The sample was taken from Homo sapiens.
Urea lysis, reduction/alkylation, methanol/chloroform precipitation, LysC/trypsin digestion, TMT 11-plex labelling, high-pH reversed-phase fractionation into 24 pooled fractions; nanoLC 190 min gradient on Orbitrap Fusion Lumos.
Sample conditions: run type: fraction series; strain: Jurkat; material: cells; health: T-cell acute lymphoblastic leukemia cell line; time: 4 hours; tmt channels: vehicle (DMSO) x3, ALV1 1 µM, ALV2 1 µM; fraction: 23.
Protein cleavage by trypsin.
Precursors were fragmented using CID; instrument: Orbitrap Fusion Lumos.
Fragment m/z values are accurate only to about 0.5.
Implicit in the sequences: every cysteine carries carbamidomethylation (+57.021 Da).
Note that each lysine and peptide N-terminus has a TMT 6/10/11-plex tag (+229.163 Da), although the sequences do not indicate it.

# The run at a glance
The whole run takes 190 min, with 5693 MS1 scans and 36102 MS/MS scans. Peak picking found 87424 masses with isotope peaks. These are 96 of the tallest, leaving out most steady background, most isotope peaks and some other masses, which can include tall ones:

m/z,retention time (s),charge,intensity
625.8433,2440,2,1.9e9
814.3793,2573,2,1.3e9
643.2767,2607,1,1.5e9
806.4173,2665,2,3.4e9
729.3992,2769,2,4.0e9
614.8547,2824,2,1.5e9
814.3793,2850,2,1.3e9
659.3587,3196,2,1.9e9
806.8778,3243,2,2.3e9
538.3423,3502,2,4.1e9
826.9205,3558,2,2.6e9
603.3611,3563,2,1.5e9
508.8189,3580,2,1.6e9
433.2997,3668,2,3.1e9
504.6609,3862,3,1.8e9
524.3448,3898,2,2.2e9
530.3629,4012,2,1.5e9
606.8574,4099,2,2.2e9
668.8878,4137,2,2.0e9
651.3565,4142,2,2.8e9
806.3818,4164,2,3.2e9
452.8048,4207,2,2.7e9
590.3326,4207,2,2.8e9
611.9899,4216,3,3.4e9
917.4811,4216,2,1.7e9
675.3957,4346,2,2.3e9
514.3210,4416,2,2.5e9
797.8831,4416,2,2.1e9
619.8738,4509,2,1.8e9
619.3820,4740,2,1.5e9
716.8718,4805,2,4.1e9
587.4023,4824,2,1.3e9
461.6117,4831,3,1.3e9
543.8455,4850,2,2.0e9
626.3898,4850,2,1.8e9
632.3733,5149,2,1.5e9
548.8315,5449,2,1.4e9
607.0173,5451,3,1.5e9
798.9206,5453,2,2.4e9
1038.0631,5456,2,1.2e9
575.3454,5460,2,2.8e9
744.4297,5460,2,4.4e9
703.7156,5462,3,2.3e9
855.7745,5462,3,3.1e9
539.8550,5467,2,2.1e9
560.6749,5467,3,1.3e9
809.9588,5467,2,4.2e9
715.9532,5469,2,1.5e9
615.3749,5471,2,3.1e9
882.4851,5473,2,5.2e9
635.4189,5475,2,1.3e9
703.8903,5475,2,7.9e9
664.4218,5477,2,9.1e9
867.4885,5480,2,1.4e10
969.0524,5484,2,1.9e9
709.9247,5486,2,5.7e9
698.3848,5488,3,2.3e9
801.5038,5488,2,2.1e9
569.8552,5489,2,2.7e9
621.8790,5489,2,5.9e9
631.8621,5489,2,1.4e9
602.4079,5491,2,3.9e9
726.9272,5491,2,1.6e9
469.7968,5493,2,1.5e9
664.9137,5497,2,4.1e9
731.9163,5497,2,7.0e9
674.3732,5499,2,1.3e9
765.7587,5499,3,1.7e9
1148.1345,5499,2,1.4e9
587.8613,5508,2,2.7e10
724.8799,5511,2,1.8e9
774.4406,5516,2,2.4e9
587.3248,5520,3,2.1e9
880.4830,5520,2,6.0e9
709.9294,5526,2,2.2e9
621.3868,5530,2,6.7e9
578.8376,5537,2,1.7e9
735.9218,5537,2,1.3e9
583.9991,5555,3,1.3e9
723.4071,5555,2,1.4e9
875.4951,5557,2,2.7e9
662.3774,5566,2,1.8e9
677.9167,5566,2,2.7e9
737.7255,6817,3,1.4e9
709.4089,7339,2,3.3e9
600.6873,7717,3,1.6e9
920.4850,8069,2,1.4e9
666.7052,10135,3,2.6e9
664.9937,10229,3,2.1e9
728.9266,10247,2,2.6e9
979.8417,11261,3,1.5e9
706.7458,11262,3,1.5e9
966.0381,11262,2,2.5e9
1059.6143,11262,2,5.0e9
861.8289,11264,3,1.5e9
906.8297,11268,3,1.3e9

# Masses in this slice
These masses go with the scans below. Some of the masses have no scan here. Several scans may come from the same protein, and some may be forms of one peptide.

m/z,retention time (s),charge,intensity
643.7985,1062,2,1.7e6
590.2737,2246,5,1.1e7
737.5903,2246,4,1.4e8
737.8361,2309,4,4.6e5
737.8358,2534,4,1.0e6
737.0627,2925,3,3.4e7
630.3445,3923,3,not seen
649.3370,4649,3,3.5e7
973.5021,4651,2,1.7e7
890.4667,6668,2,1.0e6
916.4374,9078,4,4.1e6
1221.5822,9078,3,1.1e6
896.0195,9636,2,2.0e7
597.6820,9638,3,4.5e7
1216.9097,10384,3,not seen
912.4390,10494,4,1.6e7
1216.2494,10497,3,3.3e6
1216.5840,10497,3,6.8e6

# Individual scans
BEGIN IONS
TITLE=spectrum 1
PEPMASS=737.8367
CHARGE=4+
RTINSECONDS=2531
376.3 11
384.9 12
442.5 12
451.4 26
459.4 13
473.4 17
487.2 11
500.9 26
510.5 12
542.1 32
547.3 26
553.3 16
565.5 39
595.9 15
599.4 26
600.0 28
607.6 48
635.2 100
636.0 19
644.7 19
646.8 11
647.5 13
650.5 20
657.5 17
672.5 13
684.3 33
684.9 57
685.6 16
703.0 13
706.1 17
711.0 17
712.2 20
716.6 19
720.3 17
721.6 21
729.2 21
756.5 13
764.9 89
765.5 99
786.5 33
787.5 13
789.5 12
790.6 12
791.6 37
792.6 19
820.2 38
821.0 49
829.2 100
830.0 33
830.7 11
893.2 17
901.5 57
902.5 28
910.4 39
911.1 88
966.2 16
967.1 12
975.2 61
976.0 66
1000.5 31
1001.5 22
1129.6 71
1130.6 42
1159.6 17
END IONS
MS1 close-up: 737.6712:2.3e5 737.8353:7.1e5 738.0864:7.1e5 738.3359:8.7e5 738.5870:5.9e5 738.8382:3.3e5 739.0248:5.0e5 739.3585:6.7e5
Top candidate: DNPTEDVEYQCVADN[Deamidated]CHSHAK [likely]
Source protein: Platelet endothelial cell adhesion molecule (PECAM1, P16284), if the peptide is right
Peak assignments: 376.3 -> y1, 459.4 -> b2, 510.5 -> y11^3+, 553.3 -> y12^3+, 600.0 -> y8^2+, 607.6 -> y13^3+, 657.5 -> b4, 684.9 -> y10^2+, 711.0 -> b10^2+, 764.9 -> y11^2+ or y17^3+, 786.5 -> b5, 787.5 -> b5 isotope, 829.2 -> y12^2+, 901.5 -> b6, 902.5 -> b6 isotope, 910.4 -> y13^2+, 975.2 -> y14^2+, 1000.5 -> b7, 1001.5 -> b7 isotope, 1129.6 -> b8, 1130.6 -> b8 isotope

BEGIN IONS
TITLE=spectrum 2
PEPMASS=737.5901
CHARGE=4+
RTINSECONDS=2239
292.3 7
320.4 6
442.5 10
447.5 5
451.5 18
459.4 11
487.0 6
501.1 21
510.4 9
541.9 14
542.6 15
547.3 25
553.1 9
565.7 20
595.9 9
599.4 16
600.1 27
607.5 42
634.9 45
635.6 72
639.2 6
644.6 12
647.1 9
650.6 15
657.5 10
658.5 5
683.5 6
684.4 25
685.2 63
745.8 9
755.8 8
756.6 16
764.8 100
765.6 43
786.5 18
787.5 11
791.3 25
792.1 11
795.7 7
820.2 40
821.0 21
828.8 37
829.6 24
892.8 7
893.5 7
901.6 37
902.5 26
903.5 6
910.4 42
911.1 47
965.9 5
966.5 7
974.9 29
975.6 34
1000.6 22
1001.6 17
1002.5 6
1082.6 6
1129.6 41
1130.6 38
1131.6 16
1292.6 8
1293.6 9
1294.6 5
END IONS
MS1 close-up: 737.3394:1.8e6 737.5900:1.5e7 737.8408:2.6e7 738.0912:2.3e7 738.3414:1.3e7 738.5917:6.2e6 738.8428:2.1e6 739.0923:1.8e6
Top candidate: DNPTEDVEYQCVADNCHSHAK [confident]
Source protein: Platelet endothelial cell adhesion molecule (PECAM1, P16284)
Peak assignments: 447.5 -> y2, 459.4 -> b2, 510.4 -> y11^3+, 541.9 -> y7^2+, 599.4 -> y8^2+, 634.9 -> y9^2+, 657.5 -> b4, 658.5 -> b4 isotope, 684.4 -> y10^2+, 764.8 -> y11^2+ or y17^3+, 786.5 -> b5, 787.5 -> b5 isotope, 791.3 -> b11^2+, 828.8 -> y12^2+, 901.6 -> b6, 902.5 -> b6 isotope, 910.4 -> y13^2+, 974.9 -> y14^2+, 1000.6 -> b7, 1001.6 -> b7 isotope, 1082.6 -> y7, 1129.6 -> b8, 1292.6 -> b9

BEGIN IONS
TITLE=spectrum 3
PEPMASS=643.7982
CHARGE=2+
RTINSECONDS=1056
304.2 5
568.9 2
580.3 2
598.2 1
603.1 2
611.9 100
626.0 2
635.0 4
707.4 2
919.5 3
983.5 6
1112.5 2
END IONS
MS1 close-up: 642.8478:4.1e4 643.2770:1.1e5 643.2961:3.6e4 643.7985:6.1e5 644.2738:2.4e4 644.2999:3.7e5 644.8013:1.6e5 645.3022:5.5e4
Top candidate: SNM[Oxidation]EFEER [probable]
Source protein: High mobility group protein 20A (HMG20A, Q9NP66)
Peak assignments: 304.2 -> y2, 580.3 -> y4, 635.0 -> parent-H2O^2+, 707.4 -> b4, 983.5 -> b6, 1112.5 -> b7

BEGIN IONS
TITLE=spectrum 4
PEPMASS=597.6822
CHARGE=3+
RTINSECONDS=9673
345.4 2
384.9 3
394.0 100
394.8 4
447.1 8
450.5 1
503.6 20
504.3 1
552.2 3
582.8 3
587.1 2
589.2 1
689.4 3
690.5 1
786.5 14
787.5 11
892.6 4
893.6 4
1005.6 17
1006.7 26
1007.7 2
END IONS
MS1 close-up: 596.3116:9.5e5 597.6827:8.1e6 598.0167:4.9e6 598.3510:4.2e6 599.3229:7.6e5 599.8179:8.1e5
Top candidate: TFVSDLLPPTDK [probable]
Source protein: HEAT repeat-containing protein 3 (HEATR3, Q7Z4Q2)
Peak assignments: 345.4 -> y4^2+, 394.0 -> y5^2+, 447.1 -> b6^2+, 503.6 -> b7^2+, 552.2 -> b8^2+, 689.4 -> y4, 690.5 -> y4 isotope, 786.5 -> y5, 892.6 -> b6, 1005.6 -> b7

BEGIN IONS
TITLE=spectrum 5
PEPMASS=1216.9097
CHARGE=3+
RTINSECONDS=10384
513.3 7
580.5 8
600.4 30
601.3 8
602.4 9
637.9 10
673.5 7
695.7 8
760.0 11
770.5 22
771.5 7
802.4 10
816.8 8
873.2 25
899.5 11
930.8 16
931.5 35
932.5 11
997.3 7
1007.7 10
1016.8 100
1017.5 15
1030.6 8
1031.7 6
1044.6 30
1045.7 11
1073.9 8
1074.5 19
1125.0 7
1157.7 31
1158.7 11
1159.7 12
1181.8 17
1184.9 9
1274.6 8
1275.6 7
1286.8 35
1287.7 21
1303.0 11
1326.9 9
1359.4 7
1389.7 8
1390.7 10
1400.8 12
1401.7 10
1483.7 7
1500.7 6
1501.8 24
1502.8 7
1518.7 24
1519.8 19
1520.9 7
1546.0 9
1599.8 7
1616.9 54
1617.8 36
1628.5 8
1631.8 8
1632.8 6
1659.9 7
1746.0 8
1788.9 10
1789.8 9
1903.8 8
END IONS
Top candidate: TAAEAEEILENTN[Deamidated]GDDLIEDDEMEGISHK via the M+1 peak [probable]
Source protein: HEAT repeat-containing protein 3 (HEATR3, Q7Z4Q2)
Peak assignments: 513.3 -> y2, 580.5 -> y8^2+, 600.4 -> y3, 601.3 -> y3 isotope, 602.4 -> b4, 637.9 -> y9^2+, 673.5 -> b5, 760.0 -> y11^2+, 770.5 -> y5, 771.5 -> y5 isotope, 802.4 -> b6, 873.2 -> y13^2+, 899.5 -> y6, 930.8 -> y14^2+, 931.5 -> b7, 932.5 -> b7 isotope, 1007.7 -> y16-H2O^2+, 1016.8 -> y16^2+, 1030.6 -> y7, 1031.7 -> y7 isotope, 1044.6 -> b8, 1045.7 -> b8 isotope, 1073.9 -> y17^2+, 1157.7 -> b9, 1158.7 -> b9 isotope, 1159.7 -> y8, 1181.8 -> y19^2+, 1274.6 -> y9, 1275.6 -> y9 isotope, 1286.8 -> b10, 1287.7 -> b10 isotope, 1303.0 -> y21^2+, 1359.4 -> y22^2+, 1389.7 -> y10, 1400.8 -> b11, 1401.7 -> b11 isotope, 1483.7 -> b12-H2O, 1500.7 -> y11-H2O, 1501.8 -> b12 or y11-NH3, 1518.7 -> y11, 1519.8 -> y11 isotope, 1599.8 -> b13-NH3, 1616.9 -> b13, 1617.8 -> b13 isotope, 1631.8 -> y12, 1632.8 -> y12 isotope, 1788.9 -> b15, 1789.8 -> b15 isotope, 1903.8 -> b16

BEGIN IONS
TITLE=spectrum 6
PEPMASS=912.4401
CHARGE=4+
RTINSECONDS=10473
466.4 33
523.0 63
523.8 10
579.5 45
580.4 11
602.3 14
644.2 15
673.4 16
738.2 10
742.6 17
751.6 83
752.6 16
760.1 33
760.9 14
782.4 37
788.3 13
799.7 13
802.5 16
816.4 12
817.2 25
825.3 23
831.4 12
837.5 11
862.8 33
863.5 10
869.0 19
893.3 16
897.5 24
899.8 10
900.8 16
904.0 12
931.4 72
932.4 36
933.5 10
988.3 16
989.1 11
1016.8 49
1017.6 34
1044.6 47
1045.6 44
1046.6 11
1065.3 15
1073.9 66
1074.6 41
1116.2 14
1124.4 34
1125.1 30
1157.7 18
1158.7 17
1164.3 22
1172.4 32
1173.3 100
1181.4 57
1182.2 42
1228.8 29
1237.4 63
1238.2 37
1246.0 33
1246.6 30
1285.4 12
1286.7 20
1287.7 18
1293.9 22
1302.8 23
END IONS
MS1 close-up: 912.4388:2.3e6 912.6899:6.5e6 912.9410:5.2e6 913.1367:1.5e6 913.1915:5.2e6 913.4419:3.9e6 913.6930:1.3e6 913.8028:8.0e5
Top candidate: TAAEAEEILENTNGDDLIEDDEMEGISHK [confident]
Source protein: HEAT repeat-containing protein 3 (HEATR3, Q7Z4Q2)
Peak assignments: 602.3 -> b4, 673.4 -> b5, 760.1 -> y11^2+, 802.5 -> b6, 816.4 -> y12^2+, 931.4 -> b7, 932.4 -> b7 isotope, 988.3 -> y15^2+, 1016.8 -> y16^2+, 1044.6 -> b8, 1065.3 -> b18^2+, 1073.9 -> y17^2+, 1124.4 -> y18^2+, 1157.7 -> b9, 1158.7 -> b9 isotope, 1181.4 -> y19^2+, 1246.0 -> y20^2+, 1286.7 -> b10, 1287.7 -> b10 isotope

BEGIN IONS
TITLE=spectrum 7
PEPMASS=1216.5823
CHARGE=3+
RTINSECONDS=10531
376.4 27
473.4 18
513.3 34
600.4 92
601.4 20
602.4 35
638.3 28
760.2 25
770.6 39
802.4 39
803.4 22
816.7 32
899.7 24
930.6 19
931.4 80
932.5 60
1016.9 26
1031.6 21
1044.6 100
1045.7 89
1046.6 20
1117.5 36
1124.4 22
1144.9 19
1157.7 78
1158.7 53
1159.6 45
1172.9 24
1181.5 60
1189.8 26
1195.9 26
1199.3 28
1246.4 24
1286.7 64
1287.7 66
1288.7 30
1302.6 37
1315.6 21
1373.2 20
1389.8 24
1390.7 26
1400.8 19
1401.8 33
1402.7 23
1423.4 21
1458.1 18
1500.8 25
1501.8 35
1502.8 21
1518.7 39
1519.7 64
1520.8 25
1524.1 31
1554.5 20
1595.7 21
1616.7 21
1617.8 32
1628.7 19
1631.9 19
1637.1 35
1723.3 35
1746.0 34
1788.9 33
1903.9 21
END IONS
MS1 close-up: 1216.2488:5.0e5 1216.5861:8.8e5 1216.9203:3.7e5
Compared with scan 6, the neutral mass is about 0.99 Da heavier. Shared peaks include that scan's b7, b8, b9, b10, y11^2+, y18^2+, y19^2+ and y20^2+.
Top candidate: TAAEAEEILENTN[Deamidated]GDDLIEDDEMEGISHK [likely] / TAAEAEEILEN[Deamidated]TNGDDLIEDDEMEGISHK [unlikely]
Source protein: HEAT repeat-containing protein 3 (HEATR3, Q7Z4Q2), if the peptide is right
Peak assignments under the best match: 376.4 -> y1, 473.4 -> b3, 513.3 -> y2, 600.4 -> y3, 601.4 -> y3 isotope, 602.4 -> b4, 760.2 -> y11^2+, 770.6 -> y5, 802.4 -> b6, 803.4 -> b6 isotope, 899.7 -> y6, 930.6 -> y14^2+, 931.4 -> b7, 932.5 -> b7 isotope, 1044.6 -> b8, 1124.4 -> y18^2+, 1157.7 -> b9, 1158.7 -> b9 isotope, 1159.6 -> y8, 1181.5 -> y19^2+, 1246.4 -> y20^2+, 1286.7 -> b10, 1302.6 -> y21^2+, 1389.8 -> y10, 1390.7 -> y10 isotope, 1400.8 -> b11, 1500.8 -> y11-H2O, 1501.8 -> b12, 1502.8 -> b12 isotope, 1518.7 -> y11, 1524.1 -> y25^2+, 1616.7 -> b13, 1631.9 -> y12, 1637.1 -> b28^2+, 1788.9 -> b15, 1903.9 -> b16

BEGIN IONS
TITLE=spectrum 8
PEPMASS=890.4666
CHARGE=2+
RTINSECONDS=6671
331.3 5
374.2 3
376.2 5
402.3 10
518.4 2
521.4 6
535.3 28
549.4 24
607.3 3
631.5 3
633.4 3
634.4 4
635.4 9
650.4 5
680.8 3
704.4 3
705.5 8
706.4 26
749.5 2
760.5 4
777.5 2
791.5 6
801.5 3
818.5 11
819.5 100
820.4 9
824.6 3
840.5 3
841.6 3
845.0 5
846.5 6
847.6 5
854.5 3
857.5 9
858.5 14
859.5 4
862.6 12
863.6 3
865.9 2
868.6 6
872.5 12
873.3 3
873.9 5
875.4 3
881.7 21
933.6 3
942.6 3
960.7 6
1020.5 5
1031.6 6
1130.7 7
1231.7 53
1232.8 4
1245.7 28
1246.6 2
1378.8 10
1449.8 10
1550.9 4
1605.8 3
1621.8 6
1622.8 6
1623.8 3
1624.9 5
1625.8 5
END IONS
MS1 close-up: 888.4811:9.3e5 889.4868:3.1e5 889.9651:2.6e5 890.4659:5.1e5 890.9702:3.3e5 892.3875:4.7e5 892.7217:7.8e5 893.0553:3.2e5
Top candidate: TAFPNSIAVDLCSR [confident]
Source protein: HEAT repeat-containing protein 3 (HEATR3, Q7Z4Q2)
Peak assignments: 331.3 -> b1, 374.2 -> a2, 402.3 -> b2, 521.4 -> a3, 535.3 -> y4, 549.4 -> b3, 650.4 -> y5, 749.5 -> y6, 760.5 -> b5, 819.5 -> a6, 820.4 -> y7, 881.7 -> parent-H2O^2+, 933.6 -> y8, 942.6 -> b7-H2O, 960.7 -> b7, 1020.5 -> y9, 1031.6 -> b8, 1130.7 -> b9, 1231.7 -> y11, 1232.8 -> y11 isotope, 1245.7 -> b10, 1246.6 -> b10 isotope, 1378.8 -> y12, 1449.8 -> y13, 1605.8 -> b13

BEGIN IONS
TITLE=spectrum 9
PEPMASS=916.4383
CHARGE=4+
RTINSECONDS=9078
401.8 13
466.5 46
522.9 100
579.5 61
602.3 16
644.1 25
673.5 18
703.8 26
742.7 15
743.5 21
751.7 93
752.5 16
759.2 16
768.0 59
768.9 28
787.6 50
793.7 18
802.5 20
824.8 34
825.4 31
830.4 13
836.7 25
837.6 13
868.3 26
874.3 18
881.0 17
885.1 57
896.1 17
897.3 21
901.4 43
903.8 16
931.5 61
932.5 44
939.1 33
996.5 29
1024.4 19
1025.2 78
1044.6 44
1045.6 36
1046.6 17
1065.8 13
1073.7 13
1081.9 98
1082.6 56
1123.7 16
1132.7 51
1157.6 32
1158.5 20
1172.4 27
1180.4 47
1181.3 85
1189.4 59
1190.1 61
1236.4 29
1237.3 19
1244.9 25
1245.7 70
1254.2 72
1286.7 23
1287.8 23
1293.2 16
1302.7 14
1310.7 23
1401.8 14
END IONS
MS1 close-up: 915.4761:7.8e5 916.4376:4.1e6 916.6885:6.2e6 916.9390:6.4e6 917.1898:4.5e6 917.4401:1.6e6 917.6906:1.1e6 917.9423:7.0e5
Relative to scan 6, this peptide measures about 15.99 Da heavier. Recurring here: that scan's b4, b5, b6, b7, b8, b9 and b10. Moved by the same mass, divided by the ion's charge: scan 6's y11^2+ to 768.0, y16^2+ to 1024.4, y17^2+ to 1081.9, y19^2+ to 1189.4.
Top candidate: TAAEAEEILENTNGDDLIEDDEM[Oxidation]EGISHK [confident]
Source protein: HEAT repeat-containing protein 3 (HEATR3, Q7Z4Q2)
Peak assignments: 602.3 -> b4, 644.1 -> b10^2+, 673.5 -> b5, 768.0 -> y11^2+, 802.5 -> b6, 881.0 -> y13^2+, 931.5 -> b7, 932.5 -> b7 isotope, 1024.4 -> y16^2+, 1044.6 -> b8, 1045.6 -> b8 isotope, 1081.9 -> y17^2+, 1157.6 -> b9, 1158.5 -> b9 isotope, 1189.4 -> y19^2+, 1244.9 -> b21^2+ or y20-H2O^2+, 1286.7 -> b10, 1287.8 -> b10 isotope

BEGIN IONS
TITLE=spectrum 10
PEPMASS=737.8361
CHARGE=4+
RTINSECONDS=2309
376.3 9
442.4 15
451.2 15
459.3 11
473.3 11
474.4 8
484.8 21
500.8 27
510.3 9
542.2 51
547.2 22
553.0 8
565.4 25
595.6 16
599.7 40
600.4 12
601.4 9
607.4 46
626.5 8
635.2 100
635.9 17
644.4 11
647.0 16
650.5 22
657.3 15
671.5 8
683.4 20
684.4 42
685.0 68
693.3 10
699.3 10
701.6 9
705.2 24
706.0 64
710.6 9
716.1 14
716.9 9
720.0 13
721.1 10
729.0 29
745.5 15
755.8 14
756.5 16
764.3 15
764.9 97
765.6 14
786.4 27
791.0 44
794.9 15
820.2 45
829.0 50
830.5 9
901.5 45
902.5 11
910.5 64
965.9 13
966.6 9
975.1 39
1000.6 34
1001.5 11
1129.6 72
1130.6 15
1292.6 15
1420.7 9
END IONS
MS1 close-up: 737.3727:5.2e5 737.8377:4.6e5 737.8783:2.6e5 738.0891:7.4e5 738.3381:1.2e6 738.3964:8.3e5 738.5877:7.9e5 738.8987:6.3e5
Relative to scan 2, the neutral mass is about 0.98 Da heavier. The peaks in common include scan 2's b6, b7, b8, b9, b11^2+, y12^2+, y13^2+ and y14^2+.
Top candidate: DNPTEDVEYQCVADN[Deamidated]CHSHAK [probable]
Source protein: Platelet endothelial cell adhesion molecule (PECAM1, P16284)
Peak assignments: 376.3 -> y1, 459.3 -> b2, 484.8 -> y6^2+, 553.0 -> y12^3+, 607.4 -> y13^3+, 626.5 -> y9-H2O^2+, 650.5 -> y14^3+, 657.3 -> b4, 671.5 -> y4, 685.0 -> y10^2+, 764.9 -> y11^2+ or y17^3+, 786.4 -> b5, 791.0 -> b11^2+, 829.0 -> y12^2+, 901.5 -> b6, 902.5 -> b6 isotope, 910.5 -> y13^2+, 975.1 -> y14^2+, 1000.6 -> b7, 1001.5 -> b7 isotope, 1129.6 -> b8, 1130.6 -> b8 isotope, 1292.6 -> b9, 1420.7 -> b10

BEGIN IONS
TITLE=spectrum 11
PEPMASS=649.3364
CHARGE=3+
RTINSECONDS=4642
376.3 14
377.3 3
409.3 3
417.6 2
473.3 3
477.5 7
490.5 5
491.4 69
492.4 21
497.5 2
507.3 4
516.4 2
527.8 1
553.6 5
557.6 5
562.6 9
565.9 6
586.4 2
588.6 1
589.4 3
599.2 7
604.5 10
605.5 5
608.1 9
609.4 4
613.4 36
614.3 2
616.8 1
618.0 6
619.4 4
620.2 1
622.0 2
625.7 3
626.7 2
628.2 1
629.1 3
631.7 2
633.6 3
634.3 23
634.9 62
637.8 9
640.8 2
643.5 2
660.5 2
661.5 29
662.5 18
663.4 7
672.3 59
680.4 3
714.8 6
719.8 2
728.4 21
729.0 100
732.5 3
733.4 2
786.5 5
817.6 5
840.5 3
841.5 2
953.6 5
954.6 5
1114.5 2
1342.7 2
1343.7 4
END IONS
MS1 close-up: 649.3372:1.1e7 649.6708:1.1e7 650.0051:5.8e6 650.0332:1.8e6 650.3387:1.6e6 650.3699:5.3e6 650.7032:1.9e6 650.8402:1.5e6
Top candidate: SDSGTYICTAGIDK [confident]
Source protein: Platelet endothelial cell adhesion molecule (PECAM1, P16284)
Peak assignments: 376.3 -> y1, 377.3 -> y1 isotope, 473.3 -> y2-H2O, 477.5 -> b7^2+, 491.4 -> y2, 492.4 -> y2 isotope, 604.5 -> y3, 605.5 -> y3 isotope, 608.1 -> b9^2+, 634.3 -> b10-H2O^2+, 661.5 -> y4, 672.3 -> b11^2+, 728.4 -> b12^2+, 732.5 -> y5, 840.5 -> b6, 841.5 -> b6 isotope, 953.6 -> b7, 1342.7 -> b11

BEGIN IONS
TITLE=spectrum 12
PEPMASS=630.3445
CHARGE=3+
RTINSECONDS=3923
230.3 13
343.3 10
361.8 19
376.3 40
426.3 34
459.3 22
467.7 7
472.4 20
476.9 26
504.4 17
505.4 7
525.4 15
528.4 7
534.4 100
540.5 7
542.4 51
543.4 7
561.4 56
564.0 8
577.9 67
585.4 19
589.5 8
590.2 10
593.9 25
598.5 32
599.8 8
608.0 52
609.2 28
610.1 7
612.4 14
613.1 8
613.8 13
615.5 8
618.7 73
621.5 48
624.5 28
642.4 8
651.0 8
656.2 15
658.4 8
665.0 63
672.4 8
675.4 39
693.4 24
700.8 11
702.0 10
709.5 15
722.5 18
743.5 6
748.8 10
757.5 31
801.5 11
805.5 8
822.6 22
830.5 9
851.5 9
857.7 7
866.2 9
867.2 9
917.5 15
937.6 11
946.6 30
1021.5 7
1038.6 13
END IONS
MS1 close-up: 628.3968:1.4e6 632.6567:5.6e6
Top candidate: IELHETDFNGQK [confident]
Source protein: Calcipressin-3 (RCAN3, Q9UKA8)
Peak assignments: 343.3 -> b1, 361.8 -> b4^2+, 376.3 -> y1, 426.3 -> b5^2+, 472.4 -> b2, 476.9 -> b6^2+, 504.4 -> y2, 505.4 -> y2 isotope, 525.4 -> b7-H2O^2+, 534.4 -> b7^2+, 561.4 -> y3, 585.4 -> b3, 608.0 -> b8^2+, 624.5 -> parent-H2O^3+, 658.4 -> y4-NH3, 665.0 -> b9^2+, 675.4 -> y4, 693.4 -> b10^2+, 709.5 -> y10^2+, 722.5 -> b4, 757.5 -> b11^2+, 805.5 -> y5-NH3, 822.6 -> y5, 851.5 -> b5, 937.6 -> y6, 1021.5 -> y7-NH3, 1038.6 -> y7

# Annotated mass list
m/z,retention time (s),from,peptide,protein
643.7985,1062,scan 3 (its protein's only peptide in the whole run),SNM[Oxidation]EFEER,HMG20A (rests on one peptide)
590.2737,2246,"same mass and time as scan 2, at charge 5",DNPTEDVEYQCVADNCHSHAK,PECAM1
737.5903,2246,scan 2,DNPTEDVEYQCVADNCHSHAK,PECAM1
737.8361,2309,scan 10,DNPTEDVEYQCVADN[Deamidated]CHSHAK,PECAM1
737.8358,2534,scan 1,DNPTEDVEYQCVADN[Deamidated]CHSHAK (uncertain),"PECAM1, if the peptide is right"
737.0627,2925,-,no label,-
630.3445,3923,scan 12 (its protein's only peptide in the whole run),IELHETDFNGQK,RCAN3 (rests on one peptide)
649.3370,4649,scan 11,SDSGTYICTAGIDK,PECAM1
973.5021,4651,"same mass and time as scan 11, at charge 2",SDSGTYICTAGIDK,PECAM1
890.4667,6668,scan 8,TAFPNSIAVDLCSR,HEATR3
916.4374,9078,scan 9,TAAEAEEILENTNGDDLIEDDEM[Oxidation]EGISHK,HEATR3
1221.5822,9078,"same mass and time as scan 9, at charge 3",TAAEAEEILENTNGDDLIEDDEM[Oxidation]EGISHK,HEATR3
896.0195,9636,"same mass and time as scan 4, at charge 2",TFVSDLLPPTDK,HEATR3
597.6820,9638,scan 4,TFVSDLLPPTDK,HEATR3
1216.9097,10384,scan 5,TAAEAEEILENTN[Deamidated]GDDLIEDDEMEGISHK via the M+1 peak,HEATR3
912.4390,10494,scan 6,TAAEAEEILENTNGDDLIEDDEMEGISHK,HEATR3
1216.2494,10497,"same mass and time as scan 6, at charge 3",TAAEAEEILENTNGDDLIEDDEMEGISHK,HEATR3
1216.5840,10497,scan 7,TAAEAEEILENTN[Deamidated]GDDLIEDDEMEGISHK (uncertain),"HEATR3, if the peptide is right"

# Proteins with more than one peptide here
- Scans 2, 10 and 11: 2 peptides of Platelet endothelial cell adhesion molecule (PECAM1, P16284). These scans cover residues 379-392 and 466-486 of its 738 residues. Scan 1 may belong here too.
- Scans 4, 5, 6, 8 and 9: 3 peptides of HEAT repeat-containing protein 3 (HEATR3, Q7Z4Q2). These scans cover residues 305-333, 340-351 and 435-448 of its 680 residues. Scan 7 may belong here too.